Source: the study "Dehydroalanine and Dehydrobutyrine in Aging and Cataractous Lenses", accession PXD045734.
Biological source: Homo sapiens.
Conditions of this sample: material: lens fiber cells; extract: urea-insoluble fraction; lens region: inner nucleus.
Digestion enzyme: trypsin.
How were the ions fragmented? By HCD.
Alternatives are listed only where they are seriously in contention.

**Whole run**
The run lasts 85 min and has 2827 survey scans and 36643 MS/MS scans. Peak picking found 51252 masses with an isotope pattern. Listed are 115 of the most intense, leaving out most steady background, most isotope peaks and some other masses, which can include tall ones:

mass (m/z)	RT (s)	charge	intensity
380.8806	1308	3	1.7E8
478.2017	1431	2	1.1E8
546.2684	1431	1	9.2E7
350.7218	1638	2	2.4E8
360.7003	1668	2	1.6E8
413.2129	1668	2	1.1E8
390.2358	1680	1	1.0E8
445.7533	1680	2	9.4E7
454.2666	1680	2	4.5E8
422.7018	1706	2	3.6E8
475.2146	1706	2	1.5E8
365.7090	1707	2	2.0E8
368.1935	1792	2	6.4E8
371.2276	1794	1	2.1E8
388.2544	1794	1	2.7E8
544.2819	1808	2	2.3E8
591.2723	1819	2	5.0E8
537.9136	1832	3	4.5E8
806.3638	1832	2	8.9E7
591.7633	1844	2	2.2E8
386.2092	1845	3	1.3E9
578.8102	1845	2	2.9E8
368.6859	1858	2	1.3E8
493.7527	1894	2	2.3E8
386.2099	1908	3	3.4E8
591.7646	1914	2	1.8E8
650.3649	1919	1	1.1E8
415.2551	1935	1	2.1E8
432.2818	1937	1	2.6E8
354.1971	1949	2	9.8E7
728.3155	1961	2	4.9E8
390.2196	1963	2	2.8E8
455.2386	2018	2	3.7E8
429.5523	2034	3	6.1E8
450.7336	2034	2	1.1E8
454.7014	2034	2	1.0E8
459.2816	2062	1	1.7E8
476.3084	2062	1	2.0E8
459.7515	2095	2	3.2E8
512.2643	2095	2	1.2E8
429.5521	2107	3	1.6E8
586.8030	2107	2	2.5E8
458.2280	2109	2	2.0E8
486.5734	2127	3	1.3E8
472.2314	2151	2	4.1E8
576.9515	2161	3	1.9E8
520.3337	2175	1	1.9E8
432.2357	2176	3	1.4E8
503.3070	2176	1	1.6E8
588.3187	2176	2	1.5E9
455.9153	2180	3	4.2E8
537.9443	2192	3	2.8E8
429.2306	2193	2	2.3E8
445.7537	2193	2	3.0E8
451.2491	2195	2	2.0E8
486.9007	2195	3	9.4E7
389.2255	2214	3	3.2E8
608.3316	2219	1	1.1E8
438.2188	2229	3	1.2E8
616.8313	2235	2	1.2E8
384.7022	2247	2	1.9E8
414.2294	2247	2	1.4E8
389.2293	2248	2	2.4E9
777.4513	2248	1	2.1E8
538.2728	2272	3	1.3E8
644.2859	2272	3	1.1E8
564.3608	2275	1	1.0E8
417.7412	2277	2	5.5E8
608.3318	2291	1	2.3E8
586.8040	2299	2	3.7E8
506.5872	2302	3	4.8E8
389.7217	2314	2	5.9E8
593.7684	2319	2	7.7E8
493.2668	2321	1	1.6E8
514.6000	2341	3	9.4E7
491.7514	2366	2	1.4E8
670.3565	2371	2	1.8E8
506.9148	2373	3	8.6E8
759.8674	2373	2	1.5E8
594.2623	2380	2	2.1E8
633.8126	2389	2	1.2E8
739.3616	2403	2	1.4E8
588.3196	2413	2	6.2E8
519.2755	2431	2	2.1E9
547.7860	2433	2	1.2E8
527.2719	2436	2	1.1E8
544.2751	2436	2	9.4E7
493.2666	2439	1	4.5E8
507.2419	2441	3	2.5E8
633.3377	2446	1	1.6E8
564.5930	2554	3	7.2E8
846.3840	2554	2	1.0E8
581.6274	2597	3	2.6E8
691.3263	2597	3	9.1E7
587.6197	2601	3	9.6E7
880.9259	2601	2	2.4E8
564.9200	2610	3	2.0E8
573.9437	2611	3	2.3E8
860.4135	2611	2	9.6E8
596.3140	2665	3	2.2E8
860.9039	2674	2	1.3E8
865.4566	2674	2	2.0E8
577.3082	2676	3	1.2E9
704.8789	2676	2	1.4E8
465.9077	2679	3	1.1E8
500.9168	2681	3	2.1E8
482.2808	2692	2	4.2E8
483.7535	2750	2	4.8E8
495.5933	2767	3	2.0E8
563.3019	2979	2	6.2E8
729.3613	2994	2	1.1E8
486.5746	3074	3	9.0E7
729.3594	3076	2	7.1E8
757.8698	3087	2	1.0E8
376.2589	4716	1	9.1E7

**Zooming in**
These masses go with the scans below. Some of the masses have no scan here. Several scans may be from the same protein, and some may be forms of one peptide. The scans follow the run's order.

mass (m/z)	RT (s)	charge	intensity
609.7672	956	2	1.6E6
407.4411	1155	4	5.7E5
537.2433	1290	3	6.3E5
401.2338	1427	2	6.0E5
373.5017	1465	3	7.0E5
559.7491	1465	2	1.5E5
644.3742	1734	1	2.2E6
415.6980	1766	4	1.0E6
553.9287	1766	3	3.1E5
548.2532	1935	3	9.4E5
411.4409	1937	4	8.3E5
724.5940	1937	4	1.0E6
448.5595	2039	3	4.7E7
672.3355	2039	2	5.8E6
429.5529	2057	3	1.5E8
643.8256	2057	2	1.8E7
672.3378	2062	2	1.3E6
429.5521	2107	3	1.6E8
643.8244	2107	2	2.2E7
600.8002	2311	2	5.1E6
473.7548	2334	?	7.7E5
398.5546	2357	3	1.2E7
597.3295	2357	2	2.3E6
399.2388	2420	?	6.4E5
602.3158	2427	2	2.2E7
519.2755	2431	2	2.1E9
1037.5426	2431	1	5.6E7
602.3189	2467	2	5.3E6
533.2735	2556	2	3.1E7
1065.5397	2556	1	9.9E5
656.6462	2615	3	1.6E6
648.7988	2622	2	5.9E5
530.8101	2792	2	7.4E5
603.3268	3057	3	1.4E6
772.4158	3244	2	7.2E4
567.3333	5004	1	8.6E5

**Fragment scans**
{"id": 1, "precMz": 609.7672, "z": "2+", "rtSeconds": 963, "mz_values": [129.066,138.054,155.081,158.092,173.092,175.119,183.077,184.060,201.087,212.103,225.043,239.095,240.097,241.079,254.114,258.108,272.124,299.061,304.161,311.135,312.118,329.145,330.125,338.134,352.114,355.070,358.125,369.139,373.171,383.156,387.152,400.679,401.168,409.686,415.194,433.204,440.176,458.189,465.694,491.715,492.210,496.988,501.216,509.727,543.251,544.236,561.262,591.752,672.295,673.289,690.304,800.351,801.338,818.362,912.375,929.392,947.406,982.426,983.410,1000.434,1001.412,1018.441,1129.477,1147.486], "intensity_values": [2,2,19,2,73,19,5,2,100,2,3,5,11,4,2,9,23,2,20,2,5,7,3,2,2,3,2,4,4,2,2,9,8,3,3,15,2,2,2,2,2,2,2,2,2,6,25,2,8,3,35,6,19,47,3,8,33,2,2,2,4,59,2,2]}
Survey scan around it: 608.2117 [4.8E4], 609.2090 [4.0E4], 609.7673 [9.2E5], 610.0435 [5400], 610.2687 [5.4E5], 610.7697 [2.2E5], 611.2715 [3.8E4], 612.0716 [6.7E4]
Matched peaks: 175.119 = y1+; 304.161 = y2+; 433.204 = y3+; 561.262 = y5+; 947.406 = y9+; 1018.441 = y10+; 509.727 = y10++; 1147.486 = y11+; 201.087 = b2+; 272.124 = b3+; 158.092 = y1-NH3+; 415.194 = y3-H2O+; 543.251 = y5-H2O+; 544.236 = y5-NH3+; 929.392 = y9-H2O+; 465.694 = y9-NH3++; 1000.434 = y10-H2O+; 1001.412 = y10-NH3+; 501.216 = y10-NH3++; 1129.477 = y11-H2O+; 183.077 = b2-H2O+; 254.114 = b3-H2O+; 173.092 = a2+; 129.066 = int. GA; 155.081 = int. PG; 240.097 = int. GAE-H2O; 258.108 = int. GAE; 387.152 = int. SSDP
Putative IDs:
- AEASSDPGAEER, probability 99%
Protein: Lymphocyte-specific protein 1 (LSP1, P33241)

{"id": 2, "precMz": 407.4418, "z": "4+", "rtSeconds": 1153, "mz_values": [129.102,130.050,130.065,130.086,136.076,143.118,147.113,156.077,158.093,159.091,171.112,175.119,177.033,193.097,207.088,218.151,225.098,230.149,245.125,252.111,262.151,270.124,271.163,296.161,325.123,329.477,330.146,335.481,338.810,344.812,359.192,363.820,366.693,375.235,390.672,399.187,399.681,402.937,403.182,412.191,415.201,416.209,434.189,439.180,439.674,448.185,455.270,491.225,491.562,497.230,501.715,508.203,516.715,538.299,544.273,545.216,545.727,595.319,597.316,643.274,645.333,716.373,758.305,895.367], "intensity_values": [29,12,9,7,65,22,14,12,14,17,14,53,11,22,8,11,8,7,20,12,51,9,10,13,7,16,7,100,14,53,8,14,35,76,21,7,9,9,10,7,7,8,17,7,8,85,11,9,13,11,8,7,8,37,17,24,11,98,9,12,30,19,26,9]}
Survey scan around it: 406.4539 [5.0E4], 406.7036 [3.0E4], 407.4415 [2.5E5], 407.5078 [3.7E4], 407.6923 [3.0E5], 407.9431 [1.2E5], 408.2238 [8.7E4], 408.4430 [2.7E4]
Matched peaks: 175.119 = y1+; 262.151 = y2+; 375.235 = y3+; 538.299 = y4+; 595.319 = y5+; 366.693 = y6++; 497.230 = y12+++; 252.111 = b2+; 390.672 = b6++; 895.367 = b7+; 448.185 = b7++; 516.715 = b8++; 344.812 = b8+++; 363.820 = b9+++; 158.093 = y1-NH3+; 245.125 = y2-NH3+; 415.201 = y7-H2O++; 439.180 = b7-H2O++; 439.674 = b7-NH3++; 508.203 = b8-NH3++; 402.937 = prec-H2O++++; 403.182 = prec-NH3++++; 136.076 = imm Y
Putative IDs:
- HNERQDDHGYISR, probability 99%
Protein: Alpha-crystallin A chain (CRYAA, P02489)

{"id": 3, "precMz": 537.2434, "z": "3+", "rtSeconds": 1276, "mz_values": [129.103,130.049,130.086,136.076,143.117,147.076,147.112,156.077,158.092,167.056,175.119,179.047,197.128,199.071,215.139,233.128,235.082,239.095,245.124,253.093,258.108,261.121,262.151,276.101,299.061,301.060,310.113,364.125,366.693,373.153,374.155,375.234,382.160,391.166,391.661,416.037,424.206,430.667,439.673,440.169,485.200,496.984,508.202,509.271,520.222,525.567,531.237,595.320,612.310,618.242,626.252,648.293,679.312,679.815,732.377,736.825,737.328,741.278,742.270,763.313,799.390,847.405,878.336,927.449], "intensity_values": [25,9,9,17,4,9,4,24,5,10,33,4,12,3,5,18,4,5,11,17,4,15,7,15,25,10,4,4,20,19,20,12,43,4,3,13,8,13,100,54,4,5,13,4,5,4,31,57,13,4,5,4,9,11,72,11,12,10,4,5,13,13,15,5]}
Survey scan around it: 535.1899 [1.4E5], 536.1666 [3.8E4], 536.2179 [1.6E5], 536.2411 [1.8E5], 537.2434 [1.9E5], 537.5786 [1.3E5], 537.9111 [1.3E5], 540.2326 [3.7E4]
Against scan 2, this peptide measures about 17.03 Da lighter. Recurring here: that scan's y1+, y2+, y3+, y5+ and y6++. Moved by the same mass, divided by the ion's charge: scan 2's b2+ to 235.082, b6++ to 382.160, b7+ to 878.336, b7++ to 439.673, b8++ to 508.202.
Matched peaks: 175.119 = y1+; 262.151 = y2+; 375.234 = y3+; 595.320 = y5+; 732.377 = y6+; 366.693 = y6++; 847.405 = y7+; 424.206 = y7++; 736.825 = y12++; 235.082 = b2+; 364.125 = b3+; 520.222 = b4+; 763.313 = b6+; 382.160 = b6++; 878.336 = b7+; 439.673 = b7++; 508.202 = b8++; 618.242 = b10++; 158.092 = y1-NH3+; 245.124 = y2-NH3+; 679.312 = y11-H2O++; 373.153 = b6-H2O++; 430.667 = b7-H2O++; 531.237 = prec-H2O+++; 253.093 = int. DH; 310.113 = int. DHG; 136.076 = imm Y; 679.815 = y11-H2O++ 13C; 737.328 = y12++ 13C
Putative IDs:
- HN[-17.0265]ERQDDHGYISR, probability 70%
- something unlisted, probability 30%
Protein: Alpha-crystallin A chain (CRYAA, P02489), if the peptide is right

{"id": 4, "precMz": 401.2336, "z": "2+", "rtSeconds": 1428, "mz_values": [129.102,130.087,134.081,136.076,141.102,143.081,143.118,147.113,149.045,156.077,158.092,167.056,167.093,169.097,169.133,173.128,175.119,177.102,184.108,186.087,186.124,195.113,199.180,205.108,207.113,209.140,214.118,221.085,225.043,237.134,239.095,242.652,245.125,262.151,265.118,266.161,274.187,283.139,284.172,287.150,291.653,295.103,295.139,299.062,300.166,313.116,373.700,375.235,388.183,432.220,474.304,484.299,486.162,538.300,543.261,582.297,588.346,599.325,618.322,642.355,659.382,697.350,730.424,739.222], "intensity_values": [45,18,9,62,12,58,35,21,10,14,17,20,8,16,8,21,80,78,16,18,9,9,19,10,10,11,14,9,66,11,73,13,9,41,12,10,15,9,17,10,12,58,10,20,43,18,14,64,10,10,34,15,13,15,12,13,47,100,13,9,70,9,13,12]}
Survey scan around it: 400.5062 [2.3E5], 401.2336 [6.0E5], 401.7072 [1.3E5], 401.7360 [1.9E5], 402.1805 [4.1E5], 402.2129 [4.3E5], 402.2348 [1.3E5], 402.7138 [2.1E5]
Matched peaks: 175.119 = y1+; 262.151 = y2+; 375.235 = y3+; 474.304 = y4+; 588.346 = y5+; 659.382 = y6+; 730.424 = y7+; 143.081 = b2+; 214.118 = b3+; 158.092 = y1-NH3+; 245.125 = y2-NH3+; 642.355 = y6-NH3+; 186.124 = a3+
Putative IDs:
- AAANVISR, probability 99%
Protein: Ribokinase (RBKS, Q9H477)

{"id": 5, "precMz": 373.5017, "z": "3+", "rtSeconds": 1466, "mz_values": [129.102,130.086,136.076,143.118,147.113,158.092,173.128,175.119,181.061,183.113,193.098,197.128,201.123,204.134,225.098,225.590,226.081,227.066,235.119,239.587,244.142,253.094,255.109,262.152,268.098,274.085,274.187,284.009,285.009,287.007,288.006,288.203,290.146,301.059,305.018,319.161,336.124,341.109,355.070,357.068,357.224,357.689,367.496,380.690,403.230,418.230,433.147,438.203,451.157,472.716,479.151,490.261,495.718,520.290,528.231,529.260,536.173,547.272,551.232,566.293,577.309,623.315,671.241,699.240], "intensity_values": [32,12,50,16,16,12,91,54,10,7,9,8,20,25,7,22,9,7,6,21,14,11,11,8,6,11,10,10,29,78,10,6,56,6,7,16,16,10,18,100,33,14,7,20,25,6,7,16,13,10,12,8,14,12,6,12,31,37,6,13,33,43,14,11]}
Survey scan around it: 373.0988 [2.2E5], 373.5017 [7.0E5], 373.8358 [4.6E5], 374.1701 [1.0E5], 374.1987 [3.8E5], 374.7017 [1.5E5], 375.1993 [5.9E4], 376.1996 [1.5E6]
Matched peaks: 175.119 = y1+; 290.146 = y2+; 403.230 = y3+; 566.293 = y4+; 623.315 = y5+; 380.690 = y6++; 438.203 = y7++; 495.718 = y8++; 158.092 = y1-NH3+; 226.081 = b2-H2O+; 227.066 = b2-NH3+; 341.109 = b3-H2O+; 479.151 = b4-NH3+; 239.587 = b4-H2O++; 536.173 = b5-NH3+; 268.098 = b5-H2O++; 699.240 = b6-NH3+; 367.496 = prec-H2O+++; 136.076 = imm Y
Putative IDs:
- QDDHGYIS[+27.9949]R, probability 90%
Protein: Alpha-crystallin A chain (CRYAA, P02489)

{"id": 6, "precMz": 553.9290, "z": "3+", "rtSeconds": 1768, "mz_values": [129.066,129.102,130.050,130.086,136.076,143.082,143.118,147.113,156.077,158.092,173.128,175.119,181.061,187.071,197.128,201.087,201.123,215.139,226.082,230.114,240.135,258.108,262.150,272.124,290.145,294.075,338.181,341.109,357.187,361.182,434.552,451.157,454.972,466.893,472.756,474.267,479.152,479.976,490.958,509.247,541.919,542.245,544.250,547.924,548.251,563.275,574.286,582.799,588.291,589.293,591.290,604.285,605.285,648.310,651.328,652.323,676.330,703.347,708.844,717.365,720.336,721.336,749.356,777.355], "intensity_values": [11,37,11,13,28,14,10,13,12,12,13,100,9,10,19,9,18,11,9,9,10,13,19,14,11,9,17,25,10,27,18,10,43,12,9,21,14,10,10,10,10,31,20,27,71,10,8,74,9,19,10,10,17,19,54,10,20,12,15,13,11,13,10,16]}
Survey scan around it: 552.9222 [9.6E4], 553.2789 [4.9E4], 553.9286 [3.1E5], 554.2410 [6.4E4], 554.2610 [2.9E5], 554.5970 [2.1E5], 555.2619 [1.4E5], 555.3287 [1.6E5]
Compared with scan 5, this peptide measures about 541.28 Da heavier. Shared peaks include that scan's y1+. Shifted by that mass, divided by the ion's charge: that scan's y6++ to 651.328 (y10++ here), y7++ to 708.844 (y11++ here).
Matched peaks: 175.119 = y1+; 588.291 = y4+; 472.756 = y7++; 582.799 = y9++; 651.328 = y10++; 434.552 = y10+++; 708.844 = y11++; 158.092 = y1-NH3+; 574.286 = y9-NH3++; 226.082 = b2-H2O+; 341.109 = b3-H2O+; 479.152 = b4-NH3+; 547.924 = prec-H2O+++; 548.251 = prec-NH3+++; 136.076 = imm Y
Putative IDs:
- QDDHGYISREFHR, probability 99%
Protein: Alpha-crystallin A chain (CRYAA, P02489)

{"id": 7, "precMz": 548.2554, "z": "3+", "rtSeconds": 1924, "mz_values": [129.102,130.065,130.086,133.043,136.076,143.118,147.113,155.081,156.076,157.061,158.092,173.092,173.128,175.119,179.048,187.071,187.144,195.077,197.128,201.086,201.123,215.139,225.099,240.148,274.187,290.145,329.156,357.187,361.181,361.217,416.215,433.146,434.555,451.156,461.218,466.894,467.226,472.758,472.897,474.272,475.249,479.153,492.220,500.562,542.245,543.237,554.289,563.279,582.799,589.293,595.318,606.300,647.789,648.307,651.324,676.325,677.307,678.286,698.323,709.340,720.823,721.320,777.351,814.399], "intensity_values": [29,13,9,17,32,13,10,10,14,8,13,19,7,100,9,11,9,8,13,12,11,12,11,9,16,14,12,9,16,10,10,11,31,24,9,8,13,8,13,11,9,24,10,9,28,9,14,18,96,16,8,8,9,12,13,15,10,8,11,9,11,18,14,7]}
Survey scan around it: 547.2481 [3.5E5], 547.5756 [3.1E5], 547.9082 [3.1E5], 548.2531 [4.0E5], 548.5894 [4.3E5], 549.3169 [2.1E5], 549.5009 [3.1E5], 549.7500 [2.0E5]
Against scan 6, this peptide measures about 17.02 Da lighter. Shared peaks include scan 6's y1+, y7++, y9++, y10++ and y10+++.
Matched peaks: 175.119 = y1+; 416.215 = y6++; 472.758 = y7++; 554.289 = y8++; 582.799 = y9++; 651.324 = y10++; 434.555 = y10+++; 472.897 = y11+++; 479.153 = b4+; 158.092 = y1-NH3+; 814.399 = y6-NH3+; 451.156 = a4+; 542.245 = prec-H2O+++; 136.076 = imm Y
Putative IDs:
- [-17.0265]-QDDHGYISREFHR, probability 99%
Protein: Alpha-crystallin A chain (CRYAA, P02489)

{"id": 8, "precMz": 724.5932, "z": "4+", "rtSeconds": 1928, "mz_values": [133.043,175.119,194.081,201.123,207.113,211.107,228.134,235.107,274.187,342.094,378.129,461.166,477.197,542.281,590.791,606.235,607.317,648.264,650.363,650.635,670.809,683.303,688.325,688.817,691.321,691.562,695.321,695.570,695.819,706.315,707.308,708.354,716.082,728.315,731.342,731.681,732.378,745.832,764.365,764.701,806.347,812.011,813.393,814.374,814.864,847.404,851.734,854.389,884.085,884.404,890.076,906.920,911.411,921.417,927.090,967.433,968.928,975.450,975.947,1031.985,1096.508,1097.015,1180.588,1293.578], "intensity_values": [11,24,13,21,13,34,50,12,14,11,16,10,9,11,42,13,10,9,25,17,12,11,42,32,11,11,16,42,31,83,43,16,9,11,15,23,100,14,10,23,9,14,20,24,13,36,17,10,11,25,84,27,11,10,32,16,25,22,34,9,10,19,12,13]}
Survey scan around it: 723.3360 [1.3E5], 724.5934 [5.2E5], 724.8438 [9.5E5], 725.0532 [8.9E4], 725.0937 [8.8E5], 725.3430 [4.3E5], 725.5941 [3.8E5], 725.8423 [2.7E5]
Matched peaks: 175.119 = y1+; 732.378 = y6+; 847.404 = y7+; 688.325 = y11++; 745.832 = y12++; 814.374 = y13++; 906.920 = y15++; 975.450 = y16++; 650.635 = y16+++; 1031.985 = y17++; 1096.508 = y18++; 731.342 = y18+++; 764.365 = y19+++; 813.393 = y20+++; 851.734 = y21+++; 890.076 = y22+++; 228.134 = b2+; 211.107 = b2-NH3+; 378.129 = int. DDF; 477.197 = int. DDFV; 731.681 = y18+++ 13C; 764.701 = y19+++ 13C; 975.947 = y16++ 13C; 1097.015 = y18++ 13C
Putative IDs:
- VQDDFVEIHGKHN[+0.9840]ERQDDHGYISR, probability 80%
- VQDDFVEIHGKHNERQ[+0.9840]DDHGYISR, probability 15%
The site of the modification is ambiguous.
Protein: Alpha-crystallin A chain (CRYAA, P02489)

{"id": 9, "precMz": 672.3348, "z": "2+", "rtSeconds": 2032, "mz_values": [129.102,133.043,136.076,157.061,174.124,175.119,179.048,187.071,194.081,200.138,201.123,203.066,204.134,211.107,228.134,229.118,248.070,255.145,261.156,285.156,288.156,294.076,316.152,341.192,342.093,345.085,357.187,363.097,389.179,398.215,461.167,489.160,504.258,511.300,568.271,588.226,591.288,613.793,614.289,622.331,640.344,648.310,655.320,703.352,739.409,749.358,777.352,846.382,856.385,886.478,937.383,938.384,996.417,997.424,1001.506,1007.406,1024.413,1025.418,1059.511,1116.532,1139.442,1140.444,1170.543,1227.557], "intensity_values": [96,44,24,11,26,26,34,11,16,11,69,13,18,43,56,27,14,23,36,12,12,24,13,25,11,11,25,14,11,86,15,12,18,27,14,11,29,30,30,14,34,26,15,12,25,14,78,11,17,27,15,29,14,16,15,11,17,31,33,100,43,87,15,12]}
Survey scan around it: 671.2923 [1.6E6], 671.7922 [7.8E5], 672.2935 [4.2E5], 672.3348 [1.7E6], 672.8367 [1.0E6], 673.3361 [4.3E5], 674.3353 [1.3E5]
Matched peaks: 204.134 = y2+; 398.215 = y3+; 511.300 = y4+; 640.344 = y5+; 739.409 = y6+; 886.478 = y7+; 1001.506 = y8+; 1116.532 = y9+; 228.134 = b2+; 129.102 = y1-H2O+; 622.331 = y5-H2O+; 1227.557 = y10-NH3+; 613.793 = y10-H2O++; 614.289 = y10-NH3++; 211.107 = b2-NH3+; 588.226 = b5-NH3+; 200.138 = a2+
Putative IDs:
- VQDDFVEIH[+57.0215]GK, probability 55%
- VQDDFVEIHGK[+57.0215], probability 15%
- something unlisted, probability 30%
The site of the modification is ambiguous.
Protein: Alpha-crystallin A chain (CRYAA, P02489), if the peptide is right

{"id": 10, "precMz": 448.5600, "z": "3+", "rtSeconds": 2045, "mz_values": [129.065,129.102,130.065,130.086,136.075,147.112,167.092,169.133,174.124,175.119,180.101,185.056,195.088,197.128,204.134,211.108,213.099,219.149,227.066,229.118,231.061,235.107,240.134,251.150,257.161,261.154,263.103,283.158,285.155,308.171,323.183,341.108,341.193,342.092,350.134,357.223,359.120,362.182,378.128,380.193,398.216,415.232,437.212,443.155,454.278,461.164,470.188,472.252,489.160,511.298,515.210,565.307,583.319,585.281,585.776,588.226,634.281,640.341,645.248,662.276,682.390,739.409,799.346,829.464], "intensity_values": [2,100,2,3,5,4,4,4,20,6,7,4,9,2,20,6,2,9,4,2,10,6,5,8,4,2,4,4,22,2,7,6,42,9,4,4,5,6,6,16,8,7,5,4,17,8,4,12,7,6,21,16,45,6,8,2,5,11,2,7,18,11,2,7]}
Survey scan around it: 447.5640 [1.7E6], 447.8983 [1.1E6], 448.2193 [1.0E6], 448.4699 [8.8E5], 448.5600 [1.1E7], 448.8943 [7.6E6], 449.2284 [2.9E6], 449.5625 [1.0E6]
Matched peaks: 147.112 = y1+; 204.134 = y2+; 341.193 = y3+; 454.278 = y4+; 583.319 = y5+; 682.390 = y6+; 415.232 = y7++; 285.155 = b2+; 515.210 = b4+; 662.276 = b5+; 130.086 = y1-NH3+; 323.183 = y3-H2O+; 565.307 = y5-H2O+; 283.158 = y5-H2O++; 585.281 = y10-H2O++; 585.776 = y10-NH3++; 645.248 = b5-NH3+; 129.102 = a1+; 257.161 = a2+; 634.281 = a5+; 167.092 = int. HG-CO; 195.088 = int. HG; 211.108 = int. VE-H2O; 229.118 = int. VE; 231.061 = int. DD; 235.107 = int. DF-CO; 251.150 = int. IH; 263.103 = int. DF; 308.171 = int. IHG; 359.120 = int. QDD; 362.182 = int. EIH-H2O; 378.128 = int. DDF; 380.193 = int. EIH; 437.212 = int. EIHG
Putative IDs:
- [+57.0215]-VQDDFVEIHGK, probability 75%
- something unlisted, probability 25%
Protein: Alpha-crystallin A chain (CRYAA, P02489), if the peptide is right

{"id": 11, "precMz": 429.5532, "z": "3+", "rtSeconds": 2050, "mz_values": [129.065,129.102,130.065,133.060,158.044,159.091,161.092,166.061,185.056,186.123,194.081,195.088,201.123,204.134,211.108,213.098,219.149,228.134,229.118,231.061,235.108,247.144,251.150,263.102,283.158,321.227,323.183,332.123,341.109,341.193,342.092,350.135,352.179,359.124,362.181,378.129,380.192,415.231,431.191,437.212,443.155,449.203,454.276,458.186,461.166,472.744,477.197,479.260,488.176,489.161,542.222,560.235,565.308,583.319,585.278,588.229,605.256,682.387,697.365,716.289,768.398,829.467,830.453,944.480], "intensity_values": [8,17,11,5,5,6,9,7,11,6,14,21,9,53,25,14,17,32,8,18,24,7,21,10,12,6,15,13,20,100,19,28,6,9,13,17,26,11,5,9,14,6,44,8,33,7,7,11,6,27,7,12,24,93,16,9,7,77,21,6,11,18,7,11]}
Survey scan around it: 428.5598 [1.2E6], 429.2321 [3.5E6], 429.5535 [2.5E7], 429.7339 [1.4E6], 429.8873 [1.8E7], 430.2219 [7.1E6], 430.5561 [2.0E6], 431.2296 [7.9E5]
Matched peaks: 204.134 = y2+; 341.193 = y3+; 454.276 = y4+; 583.319 = y5+; 682.387 = y6+; 415.231 = y7++; 944.480 = y8+; 472.744 = y8++; 228.134 = b2+; 458.186 = b4+; 605.256 = b5+; 129.102 = y1-H2O+; 186.123 = y2-H2O+; 323.183 = y3-H2O+; 565.308 = y5-H2O+; 283.158 = y5-H2O++; 585.278 = y10-H2O++; 211.108 = b2-NH3+; 588.229 = b5-NH3+; 195.088 = int. HG; 201.123 = int. VE-CO; 219.149 = int. FV-CO; 229.118 = int. VE; 231.061 = int. DD; 235.108 = int. DF-CO; 247.144 = int. FV; 251.150 = int. IH; 263.102 = int. DF; 362.181 = int. EIH-H2O; 378.129 = int. DDF; 380.192 = int. EIH; 437.212 = int. EIHG; 477.197 = int. DDFV; 479.260 = int. VEIH
Putative IDs:
- VQDDFVEIHGK, probability 99%
Protein: Alpha-crystallin A chain (CRYAA, P02489)

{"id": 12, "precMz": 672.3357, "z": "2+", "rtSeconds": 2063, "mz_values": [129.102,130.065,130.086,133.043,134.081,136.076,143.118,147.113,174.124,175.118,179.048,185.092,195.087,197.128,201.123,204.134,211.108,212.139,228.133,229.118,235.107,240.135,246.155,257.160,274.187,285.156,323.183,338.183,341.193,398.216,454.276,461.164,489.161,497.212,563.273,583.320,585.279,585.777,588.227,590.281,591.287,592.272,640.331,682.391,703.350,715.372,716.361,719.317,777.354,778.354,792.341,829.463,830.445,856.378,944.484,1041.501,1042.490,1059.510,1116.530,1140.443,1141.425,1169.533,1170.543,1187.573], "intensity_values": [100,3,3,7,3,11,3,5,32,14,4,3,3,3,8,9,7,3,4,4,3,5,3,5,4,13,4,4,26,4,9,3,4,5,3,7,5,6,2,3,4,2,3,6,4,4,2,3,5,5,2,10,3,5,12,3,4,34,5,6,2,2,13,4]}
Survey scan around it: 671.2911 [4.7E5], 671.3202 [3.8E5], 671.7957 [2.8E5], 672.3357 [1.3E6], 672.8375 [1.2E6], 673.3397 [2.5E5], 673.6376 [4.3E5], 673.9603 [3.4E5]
Relative to scan 11, this peptide measures about 57.02 Da heavier. The peaks in common include scan 11's y2+, y3+, y4+, y5+, y6+ and y8+. Moved by the same mass: scan 11's b2+ to 285.156.
Matched peaks: 147.113 = y1+; 204.134 = y2+; 341.193 = y3+; 454.276 = y4+; 583.320 = y5+; 682.391 = y6+; 829.463 = y7+; 944.484 = y8+; 1059.510 = y9+; 1187.573 = y10+; 285.156 = b2+; 130.086 = y1-NH3+; 323.183 = y3-H2O+; 1041.501 = y9-H2O+; 1042.490 = y9-NH3+; 1170.543 = y10-NH3+; 585.279 = y10-H2O++; 585.777 = y10-NH3++; 129.102 = a1+; 257.160 = a2+; 195.087 = int. HG; 201.123 = int. VE-CO; 211.108 = int. VE-H2O; 229.118 = int. VE
Putative IDs:
- [+57.0215]-VQDDFVEIHGK, probability 85%
- something unlisted, probability 15%
Protein: Alpha-crystallin A chain (CRYAA, P02489)

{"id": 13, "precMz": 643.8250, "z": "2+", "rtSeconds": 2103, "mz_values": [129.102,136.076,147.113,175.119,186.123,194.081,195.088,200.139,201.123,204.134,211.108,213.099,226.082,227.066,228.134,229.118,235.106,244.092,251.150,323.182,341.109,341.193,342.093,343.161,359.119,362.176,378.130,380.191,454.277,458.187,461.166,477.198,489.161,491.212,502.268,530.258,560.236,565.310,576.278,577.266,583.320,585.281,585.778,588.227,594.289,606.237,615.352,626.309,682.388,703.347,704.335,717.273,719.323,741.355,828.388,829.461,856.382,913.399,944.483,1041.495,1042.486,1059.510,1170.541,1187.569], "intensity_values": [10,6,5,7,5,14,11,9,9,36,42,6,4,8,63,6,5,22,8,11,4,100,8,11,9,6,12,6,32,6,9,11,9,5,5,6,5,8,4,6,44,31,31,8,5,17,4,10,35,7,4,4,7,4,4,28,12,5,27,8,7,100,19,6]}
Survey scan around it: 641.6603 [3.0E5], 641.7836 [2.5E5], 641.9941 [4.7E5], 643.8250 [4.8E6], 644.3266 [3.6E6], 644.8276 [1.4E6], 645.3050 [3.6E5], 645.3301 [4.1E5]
The same neutral mass as scan 11, in a different charge state. The peaks in common include scan 11's b2+, b4+, y2+, y3+, y4+, y5+, y6+ and y8+.
Matched peaks: 147.113 = y1+; 204.134 = y2+; 341.193 = y3+; 454.277 = y4+; 583.320 = y5+; 682.388 = y6+; 829.461 = y7+; 944.483 = y8+; 1059.510 = y9+; 530.258 = y9++; 1187.569 = y10+; 594.289 = y10++; 228.134 = b2+; 343.161 = b3+; 458.187 = b4+; 129.102 = y1-H2O+; 186.123 = y2-H2O+; 323.182 = y3-H2O+; 565.310 = y5-H2O+; 1041.495 = y9-H2O+; 1042.486 = y9-NH3+; 1170.541 = y10-NH3+; 585.281 = y10-H2O++; 585.778 = y10-NH3++; 211.108 = b2-NH3+; 588.227 = b5-NH3+; 200.139 = a2+; 195.088 = int. HG; 201.123 = int. VE-CO; 229.118 = int. VE; 244.092 = int. QD; 251.150 = int. IH; 359.119 = int. QDD; 378.130 = int. DDF; 380.191 = int. EIH; 477.198 = int. DDFV; 491.212 = int. DFVE
Putative IDs:
- VQDDFVEIHGK, probability 99%
Protein: Alpha-crystallin A chain (CRYAA, P02489)

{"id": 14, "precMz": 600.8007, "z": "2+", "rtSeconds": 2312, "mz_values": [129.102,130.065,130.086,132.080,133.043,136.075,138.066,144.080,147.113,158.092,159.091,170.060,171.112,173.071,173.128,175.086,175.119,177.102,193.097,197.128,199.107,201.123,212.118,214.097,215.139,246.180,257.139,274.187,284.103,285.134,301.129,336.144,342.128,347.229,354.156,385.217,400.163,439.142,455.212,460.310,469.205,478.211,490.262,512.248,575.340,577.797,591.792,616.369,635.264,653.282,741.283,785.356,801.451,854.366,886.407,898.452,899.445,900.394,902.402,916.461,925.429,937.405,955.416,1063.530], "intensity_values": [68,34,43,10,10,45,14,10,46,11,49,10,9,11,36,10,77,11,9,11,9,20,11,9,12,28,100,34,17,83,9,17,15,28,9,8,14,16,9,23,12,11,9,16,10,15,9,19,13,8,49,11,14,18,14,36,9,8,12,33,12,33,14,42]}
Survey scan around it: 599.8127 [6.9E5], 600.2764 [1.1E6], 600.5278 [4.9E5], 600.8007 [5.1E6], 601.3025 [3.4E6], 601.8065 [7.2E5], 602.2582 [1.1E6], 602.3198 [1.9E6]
Matched peaks: 147.113 = y1+; 246.180 = y2+; 347.229 = y3+; 460.310 = y4+; 575.340 = y5+; 916.461 = y8+; 1063.530 = y9+; 285.134 = b2+; 400.163 = b3+; 741.283 = b6+; 854.366 = b7+; 955.416 = b8+; 478.211 = b8++; 129.102 = y1-H2O+; 130.086 = y1-NH3+; 898.452 = y8-H2O+; 937.405 = b8-H2O+; 469.205 = b8-H2O++; 257.139 = a2+; 591.792 = prec-H2O++; 173.128 = int. TV-CO; 197.128 = int. LT-H2O; 201.123 = int. TV; 215.139 = int. LT; 342.128 = int. S[+27.9949]PE; 455.212 = int. PEDL
Putative IDs:
- HFS[+27.9949]PEDLTVK, probability 90%
Protein: Alpha-crystallin A chain (CRYAA, P02489)

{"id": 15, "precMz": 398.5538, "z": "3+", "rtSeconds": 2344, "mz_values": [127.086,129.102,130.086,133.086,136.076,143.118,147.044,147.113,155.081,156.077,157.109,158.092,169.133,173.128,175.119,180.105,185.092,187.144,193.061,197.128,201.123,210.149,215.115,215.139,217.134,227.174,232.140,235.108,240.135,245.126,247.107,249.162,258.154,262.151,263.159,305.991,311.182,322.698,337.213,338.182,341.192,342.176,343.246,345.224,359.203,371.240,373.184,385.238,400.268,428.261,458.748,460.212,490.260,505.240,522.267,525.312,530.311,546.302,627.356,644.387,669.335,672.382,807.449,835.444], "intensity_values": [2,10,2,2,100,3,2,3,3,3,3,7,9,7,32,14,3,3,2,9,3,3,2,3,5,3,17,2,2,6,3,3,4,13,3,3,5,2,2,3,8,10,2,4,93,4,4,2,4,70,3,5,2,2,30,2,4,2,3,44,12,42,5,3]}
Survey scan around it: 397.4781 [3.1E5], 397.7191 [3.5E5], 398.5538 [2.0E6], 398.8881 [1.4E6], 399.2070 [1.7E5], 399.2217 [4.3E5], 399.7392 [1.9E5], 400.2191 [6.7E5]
Matched peaks: 175.119 = y1+; 262.151 = y2+; 359.203 = y3+; 180.105 = y3++; 522.267 = y4+; 669.335 = y5+; 258.154 = b2+; 371.240 = b3+; 428.261 = b4+; 525.312 = b5+; 263.159 = b5++; 672.382 = b6+; 835.444 = b7+; 157.109 = y1-H2O+; 158.092 = y1-NH3+; 245.126 = y2-NH3+; 341.192 = y3-H2O+; 342.176 = y3-NH3+; 505.240 = y4-NH3+; 343.246 = a3+; 400.268 = a4+; 644.387 = a6+; 807.449 = a7+; 127.086 = int. GP-CO; 155.081 = int. GP; 185.092 = int. PS; 187.144 = int. TL-CO; 197.128 = int. TL-H2O; 215.139 = int. TL; 136.076 = imm Y
Putative IDs:
- RTLGPFYPSR, probability 99%
Protein: Alpha-crystallin A chain (CRYAA, P02489)

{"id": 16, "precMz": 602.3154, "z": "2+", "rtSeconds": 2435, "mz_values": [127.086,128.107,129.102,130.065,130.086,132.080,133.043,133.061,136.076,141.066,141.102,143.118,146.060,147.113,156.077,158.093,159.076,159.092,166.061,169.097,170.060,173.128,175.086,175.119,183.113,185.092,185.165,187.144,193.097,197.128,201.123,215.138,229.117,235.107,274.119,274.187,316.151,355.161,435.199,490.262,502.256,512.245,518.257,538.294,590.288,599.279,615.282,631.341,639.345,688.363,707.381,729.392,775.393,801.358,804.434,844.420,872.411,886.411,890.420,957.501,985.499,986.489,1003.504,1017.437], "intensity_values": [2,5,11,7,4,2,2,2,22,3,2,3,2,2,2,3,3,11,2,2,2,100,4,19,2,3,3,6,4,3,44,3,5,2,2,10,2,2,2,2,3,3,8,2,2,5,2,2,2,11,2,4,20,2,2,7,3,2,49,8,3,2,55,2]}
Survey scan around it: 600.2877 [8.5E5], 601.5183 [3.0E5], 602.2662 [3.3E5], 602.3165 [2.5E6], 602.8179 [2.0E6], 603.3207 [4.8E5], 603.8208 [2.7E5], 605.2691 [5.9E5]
Matched peaks: 175.119 = y1+; 274.187 = y2+; 518.257 = y4+; 631.341 = y5+; 688.363 = y6+; 775.393 = y7+; 890.420 = y8+; 1003.504 = y9+; 502.256 = y9++; 201.123 = b2+; 158.093 = y1-NH3+; 872.411 = y8-H2O+; 985.499 = y9-H2O+; 183.113 = b2-H2O+; 173.128 = a2+; 229.117 = int. LD; 316.151 = int. LDS
Putative IDs:
- TVLDSGIS[+27.9949]EVR, probability 85%
- something unlisted, probability 15%
Protein: Alpha-crystallin A chain (CRYAA, P02489)

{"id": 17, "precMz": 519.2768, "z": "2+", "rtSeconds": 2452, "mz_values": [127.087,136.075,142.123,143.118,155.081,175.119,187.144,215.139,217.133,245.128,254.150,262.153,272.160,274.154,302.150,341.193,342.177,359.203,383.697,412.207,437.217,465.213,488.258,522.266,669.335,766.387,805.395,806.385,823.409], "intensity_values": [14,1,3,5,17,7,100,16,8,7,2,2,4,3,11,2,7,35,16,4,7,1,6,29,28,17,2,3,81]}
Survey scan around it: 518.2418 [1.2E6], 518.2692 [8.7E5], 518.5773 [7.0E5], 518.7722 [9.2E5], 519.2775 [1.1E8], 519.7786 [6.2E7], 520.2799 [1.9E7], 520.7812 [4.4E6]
Compared with scan 15, this peptide measures about 156.10 Da lighter. Recurring here: that scan's y1+, y2+, y3+, y4+ and y5+. Shifted by that mass: scan 15's b3+ to 215.139 (b2+ here), b4+ to 272.160 (b3+ here).
Matched peaks: 175.119 = y1+; 262.153 = y2+; 359.203 = y3+; 522.266 = y4+; 669.335 = y5+; 766.387 = y6+; 383.697 = y6++; 823.409 = y7+; 412.207 = y7++; 215.139 = b2+; 272.160 = b3+; 341.193 = y3-H2O+; 342.177 = y3-NH3+; 805.395 = y7-H2O+; 806.385 = y7-NH3+; 254.150 = b3-H2O+; 187.144 = a2+; 127.087 = int. GP-CO; 155.081 = int. GP; 217.133 = int. PF-CO; 245.128 = int. PF; 302.150 = int. GPF; 465.213 = int. GPFY; 136.075 = imm Y
Putative IDs:
- TLGPFYPSR, probability 99%
Protein: Alpha-crystallin A chain (CRYAA, P02489)

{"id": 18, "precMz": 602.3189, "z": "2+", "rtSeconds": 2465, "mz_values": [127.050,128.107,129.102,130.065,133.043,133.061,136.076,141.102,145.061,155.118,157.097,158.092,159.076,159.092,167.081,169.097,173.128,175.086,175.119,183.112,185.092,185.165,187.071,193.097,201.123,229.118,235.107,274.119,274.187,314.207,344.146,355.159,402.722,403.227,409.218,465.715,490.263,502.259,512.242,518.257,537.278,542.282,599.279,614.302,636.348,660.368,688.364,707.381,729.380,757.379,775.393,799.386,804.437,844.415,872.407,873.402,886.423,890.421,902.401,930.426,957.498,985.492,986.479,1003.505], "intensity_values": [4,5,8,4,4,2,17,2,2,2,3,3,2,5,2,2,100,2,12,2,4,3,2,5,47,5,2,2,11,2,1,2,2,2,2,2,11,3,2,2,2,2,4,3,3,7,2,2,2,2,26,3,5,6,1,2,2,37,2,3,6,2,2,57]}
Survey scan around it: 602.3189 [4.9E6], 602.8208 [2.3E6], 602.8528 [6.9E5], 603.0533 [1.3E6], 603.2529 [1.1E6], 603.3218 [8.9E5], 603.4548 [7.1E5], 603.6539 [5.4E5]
Same precursor as scan 16. A modification may sit on another residue here, which would move the fragments between the two sites. The peaks in common include that scan's b2+, y1+, y2+, y7+, y8+, y9+ and y9++.
Matched peaks: 175.119 = y1+; 274.187 = y2+; 403.227 = y3+; 490.263 = y4+; 660.368 = y6+; 775.393 = y7+; 890.421 = y8+; 1003.505 = y9+; 502.259 = y9++; 201.123 = b2+; 314.207 = b3+; 158.092 = y1-NH3+; 757.379 = y7-H2O+; 872.407 = y8-H2O+; 873.402 = y8-NH3+; 985.492 = y9-H2O+; 986.479 = y9-NH3+; 183.112 = b2-H2O+; 173.128 = a2+; 229.118 = int. LD; 344.146 = int. LDS[+27.9949]
Putative IDs:
- TVLDS[+27.9949]GISEVR, probability 80%
- TVLDSGIS[+27.9949]EVR, probability 5%
The site of the modification is ambiguous.
Protein: Alpha-crystallin A chain (CRYAA, P02489)

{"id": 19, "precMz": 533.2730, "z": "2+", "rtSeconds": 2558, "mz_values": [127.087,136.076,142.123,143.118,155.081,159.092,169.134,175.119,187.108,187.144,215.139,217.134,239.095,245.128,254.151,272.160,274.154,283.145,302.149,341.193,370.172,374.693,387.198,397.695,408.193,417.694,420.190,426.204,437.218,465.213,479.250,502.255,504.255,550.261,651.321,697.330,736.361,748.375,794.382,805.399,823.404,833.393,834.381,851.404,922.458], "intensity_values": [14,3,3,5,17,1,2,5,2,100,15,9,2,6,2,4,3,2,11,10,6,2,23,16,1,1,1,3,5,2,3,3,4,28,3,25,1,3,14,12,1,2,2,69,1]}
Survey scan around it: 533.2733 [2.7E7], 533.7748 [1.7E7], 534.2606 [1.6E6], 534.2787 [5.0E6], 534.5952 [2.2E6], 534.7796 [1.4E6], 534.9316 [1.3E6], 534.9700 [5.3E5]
Relative to scan 17, the neutral mass is about 27.99 Da heavier. Recurring here: that scan's b2+, b3+ and y1+. Moved by the same mass, divided by the ion's charge: scan 17's y3+ to 387.198, y4+ to 550.261, y5+ to 697.330, y6+ to 794.382, y6++ to 397.695.
Matched peaks: 175.119 = y1+; 387.198 = y3+; 550.261 = y4+; 697.330 = y5+; 794.382 = y6+; 397.695 = y6++; 851.404 = y7+; 426.204 = y7++; 215.139 = b2+; 272.160 = b3+; 370.172 = y3-NH3+; 833.393 = y7-H2O+; 834.381 = y7-NH3+; 417.694 = y7-NH3++; 254.151 = b3-H2O+; 187.144 = a2+; 127.087 = int. GP-CO; 155.081 = int. GP; 217.134 = int. PF-CO; 245.128 = int. PF; 302.149 = int. GPF; 408.193 = int. PFY; 465.213 = int. GPFY; 136.076 = imm Y
Putative IDs:
- TLGPFYPS[+27.9949]R, probability 85%
- something unlisted, probability 15%
Protein: Alpha-crystallin A chain (CRYAA, P02489)

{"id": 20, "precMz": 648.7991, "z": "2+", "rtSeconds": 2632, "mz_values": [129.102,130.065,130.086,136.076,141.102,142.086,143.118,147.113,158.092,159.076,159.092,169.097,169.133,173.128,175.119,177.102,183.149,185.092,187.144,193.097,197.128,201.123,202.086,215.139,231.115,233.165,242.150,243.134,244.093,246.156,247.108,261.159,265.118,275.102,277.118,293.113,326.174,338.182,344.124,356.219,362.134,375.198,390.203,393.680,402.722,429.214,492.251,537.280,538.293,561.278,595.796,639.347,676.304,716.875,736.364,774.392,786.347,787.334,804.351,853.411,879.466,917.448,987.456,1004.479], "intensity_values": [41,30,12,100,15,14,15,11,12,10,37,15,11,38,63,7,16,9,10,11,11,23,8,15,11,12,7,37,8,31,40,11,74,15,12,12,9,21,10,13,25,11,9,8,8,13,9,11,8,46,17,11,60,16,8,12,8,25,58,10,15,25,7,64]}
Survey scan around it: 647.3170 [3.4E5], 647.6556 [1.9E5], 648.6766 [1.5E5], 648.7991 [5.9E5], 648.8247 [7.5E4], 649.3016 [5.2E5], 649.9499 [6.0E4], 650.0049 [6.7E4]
Matched peaks: 175.119 = y1+; 246.156 = y2+; 375.198 = y3+; 561.278 = y4+; 676.304 = y5+; 917.448 = y7+; 1004.479 = y8+; 293.113 = b2+; 158.092 = y1-NH3+; 786.347 = y6-H2O+; 787.334 = y6-NH3+; 393.680 = y6-H2O++; 987.456 = y8-NH3+; 275.102 = b2-H2O+; 362.134 = b3-H2O+; 265.118 = a2+; 173.128 = int. SL-CO; 201.123 = int. SL; 242.150 = int. LQ; 244.093 = int. QN[+0.9840]; 136.076 = imm Y; 159.092 = imm W
Putative IDs:
- Q[+0.9840]YSLQN[+0.9840]WEAR, probability 98%
Protein: Glutathione synthetase (GSS, P48637)

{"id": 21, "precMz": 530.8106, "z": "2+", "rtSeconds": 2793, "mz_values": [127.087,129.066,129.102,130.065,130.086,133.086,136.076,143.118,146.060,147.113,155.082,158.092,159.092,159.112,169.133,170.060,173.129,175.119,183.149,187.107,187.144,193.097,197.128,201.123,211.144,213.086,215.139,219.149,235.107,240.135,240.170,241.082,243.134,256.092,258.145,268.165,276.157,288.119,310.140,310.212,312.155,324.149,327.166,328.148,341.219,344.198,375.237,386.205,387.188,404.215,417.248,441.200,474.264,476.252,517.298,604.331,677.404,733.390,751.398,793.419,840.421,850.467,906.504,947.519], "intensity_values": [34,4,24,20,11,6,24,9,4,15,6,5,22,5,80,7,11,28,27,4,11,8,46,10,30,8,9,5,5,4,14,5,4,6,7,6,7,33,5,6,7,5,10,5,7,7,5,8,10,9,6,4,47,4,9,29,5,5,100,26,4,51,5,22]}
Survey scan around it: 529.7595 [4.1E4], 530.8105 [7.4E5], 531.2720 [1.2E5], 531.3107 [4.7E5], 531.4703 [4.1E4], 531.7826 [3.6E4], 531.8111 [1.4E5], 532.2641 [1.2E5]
Matched peaks: 147.113 = y1+; 276.157 = y2+; 404.215 = y3+; 517.298 = y4+; 604.331 = y5+; 751.398 = y6+; 850.467 = y7+; 947.519 = y8+; 474.264 = y8++; 211.144 = b2+; 310.212 = b3+; 129.102 = y1-H2O+; 130.086 = y1-NH3+; 258.145 = y2-H2O+; 386.205 = y3-H2O+; 387.188 = y3-NH3+; 733.390 = y6-H2O+; 183.149 = a2+; 169.133 = int. PV-CO; 173.129 = int. SL-CO; 197.128 = int. PV; 201.123 = int. SL; 235.107 = int. FS; 344.198 = int. PVF; 476.252 = int. FSLQ
Putative IDs:
- LPVFSLQEK, probability 99%
Protein: Lactase-like protein (LCTL, Q6UWM7)

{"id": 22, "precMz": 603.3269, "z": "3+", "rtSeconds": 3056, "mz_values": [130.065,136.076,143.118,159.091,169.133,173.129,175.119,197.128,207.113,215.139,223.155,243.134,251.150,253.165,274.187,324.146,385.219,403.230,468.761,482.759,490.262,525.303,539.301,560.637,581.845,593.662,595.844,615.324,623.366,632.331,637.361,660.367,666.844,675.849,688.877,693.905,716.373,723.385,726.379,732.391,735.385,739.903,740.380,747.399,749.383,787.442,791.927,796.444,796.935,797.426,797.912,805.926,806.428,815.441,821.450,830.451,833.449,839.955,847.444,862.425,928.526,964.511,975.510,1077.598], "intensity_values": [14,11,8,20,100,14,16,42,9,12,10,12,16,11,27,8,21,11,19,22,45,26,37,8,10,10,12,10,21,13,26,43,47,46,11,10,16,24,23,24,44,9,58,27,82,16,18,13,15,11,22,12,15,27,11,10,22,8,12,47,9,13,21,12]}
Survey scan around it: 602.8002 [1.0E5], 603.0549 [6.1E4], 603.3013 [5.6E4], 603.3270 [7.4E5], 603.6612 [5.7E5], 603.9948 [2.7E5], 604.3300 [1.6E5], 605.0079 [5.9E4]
Matched peaks: 175.119 = y1+; 274.187 = y2+; 403.230 = y3+; 490.262 = y4+; 660.367 = y6+; 747.399 = y7+; 862.425 = y8+; 975.510 = y9+; 739.903 = y13++; 796.444 = y14++; 839.955 = y15++; 833.449 = b7+; 385.219 = y3-H2O+; 787.442 = y14-H2O++; 615.324 = b5-H2O+; 716.373 = b6-H2O+; 815.441 = b7-H2O+; 928.526 = b8-H2O+
Putative IDs:
- Q[+0.9840]SLFRTVLDSGISEVR, probability 98%
Protein: Alpha-crystallin A chain (CRYAA, P02489)

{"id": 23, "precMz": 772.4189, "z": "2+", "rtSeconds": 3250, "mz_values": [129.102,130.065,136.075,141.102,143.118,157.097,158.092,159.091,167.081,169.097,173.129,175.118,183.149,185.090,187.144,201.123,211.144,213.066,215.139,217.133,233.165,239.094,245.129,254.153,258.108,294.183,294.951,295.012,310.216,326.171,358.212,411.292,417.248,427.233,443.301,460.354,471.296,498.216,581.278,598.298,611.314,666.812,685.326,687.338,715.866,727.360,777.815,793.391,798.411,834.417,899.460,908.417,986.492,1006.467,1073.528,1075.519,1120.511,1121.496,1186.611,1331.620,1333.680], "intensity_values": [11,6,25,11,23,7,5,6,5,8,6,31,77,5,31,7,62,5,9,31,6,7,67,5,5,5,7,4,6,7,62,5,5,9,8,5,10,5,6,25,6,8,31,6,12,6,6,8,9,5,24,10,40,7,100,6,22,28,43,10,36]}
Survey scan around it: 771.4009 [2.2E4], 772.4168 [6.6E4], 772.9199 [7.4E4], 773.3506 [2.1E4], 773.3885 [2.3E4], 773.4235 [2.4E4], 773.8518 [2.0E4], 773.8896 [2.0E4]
Matched peaks: 175.118 = y1+; 598.298 = y4+; 685.326 = y5+; 798.411 = y6+; 899.460 = y7+; 986.492 = y8+; 1073.528 = y9+; 1186.611 = y10+; 1333.680 = y11+; 715.866 = y12++; 211.144 = b2+; 358.212 = b3+; 471.296 = b4+; 158.092 = y1-NH3+; 581.278 = y4-NH3+; 183.149 = a2+; 443.301 = a4+; 157.097 = int. SP-CO; 167.081 = int. SP-H2O; 173.129 = int. LS-CO; 185.090 = int. SP; 187.144 = int. TI-CO; 201.123 = int. LS; 215.139 = int. TI; 217.133 = int. PF-CO; 245.129 = int. PF; 136.075 = imm Y
Putative IDs:
- LPFLSSTISPYYR, probability 99%
Protein: Alpha-crystallin A chain (CRYAA, P02489)

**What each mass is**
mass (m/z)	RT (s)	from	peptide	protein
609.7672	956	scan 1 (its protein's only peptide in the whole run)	AEASSDPGAEER	LSP1 (rests on one peptide)
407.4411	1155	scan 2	HNERQDDHGYISR	CRYAA
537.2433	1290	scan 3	HN[-17.0265]ERQDDHGYISR (uncertain)	CRYAA, if the peptide is right
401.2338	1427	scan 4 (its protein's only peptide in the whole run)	AAANVISR	RBKS (rests on one peptide)
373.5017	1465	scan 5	QDDHGYIS[+27.9949]R	CRYAA
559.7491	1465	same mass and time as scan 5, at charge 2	QDDHGYIS[+27.9949]R	CRYAA
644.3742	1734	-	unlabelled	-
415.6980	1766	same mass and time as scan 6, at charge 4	QDDHGYISREFHR	CRYAA
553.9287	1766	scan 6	QDDHGYISREFHR	CRYAA
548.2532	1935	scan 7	[-17.0265]-QDDHGYISREFHR	CRYAA
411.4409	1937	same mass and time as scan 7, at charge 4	[-17.0265]-QDDHGYISREFHR	CRYAA
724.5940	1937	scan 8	VQDDFVEIHGKHN[+0.9840]ERQDDHGYISR (site uncertain)	CRYAA
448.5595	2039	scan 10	[+57.0215]-VQDDFVEIHGK (uncertain)	CRYAA, if the peptide is right
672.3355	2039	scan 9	VQDDFVEIH[+57.0215]GK (uncertain)	CRYAA, if the peptide is right
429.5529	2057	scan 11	VQDDFVEIHGK	CRYAA
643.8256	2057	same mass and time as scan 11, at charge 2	VQDDFVEIHGK	CRYAA
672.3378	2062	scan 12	[+57.0215]-VQDDFVEIHGK	CRYAA
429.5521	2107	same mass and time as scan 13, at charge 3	VQDDFVEIHGK	CRYAA
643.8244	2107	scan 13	VQDDFVEIHGK	CRYAA
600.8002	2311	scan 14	HFS[+27.9949]PEDLTVK	CRYAA
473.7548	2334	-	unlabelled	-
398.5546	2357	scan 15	RTLGPFYPSR	CRYAA
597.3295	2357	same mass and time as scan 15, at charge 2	RTLGPFYPSR	CRYAA
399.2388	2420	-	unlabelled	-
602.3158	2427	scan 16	TVLDSGIS[+27.9949]EVR	CRYAA
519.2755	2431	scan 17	TLGPFYPSR	CRYAA
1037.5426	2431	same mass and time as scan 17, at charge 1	TLGPFYPSR	CRYAA
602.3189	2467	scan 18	TVLDS[+27.9949]GISEVR (site uncertain)	CRYAA
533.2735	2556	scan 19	TLGPFYPS[+27.9949]R	CRYAA
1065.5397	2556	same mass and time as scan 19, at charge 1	TLGPFYPS[+27.9949]R	CRYAA
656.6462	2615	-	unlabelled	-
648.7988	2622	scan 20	Q[+0.9840]YSLQN[+0.9840]WEAR	GSS
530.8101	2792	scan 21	LPVFSLQEK	LCTL
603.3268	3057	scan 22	Q[+0.9840]SLFRTVLDSGISEVR	CRYAA
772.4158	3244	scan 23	LPFLSSTISPYYR	CRYAA
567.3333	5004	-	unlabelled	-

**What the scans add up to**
- Scans 2, 5, 6, 7, 8, 11, 12, 13, 14, 15, 16, 17, 18, 19, 22 and 23: 11 peptides of Alpha-crystallin A chain (CRYAA, P02489). These scans cover residues 12-21, 37-65 and 79-116 of its 173 residues. Scans 3, 9 and 10 may belong here too.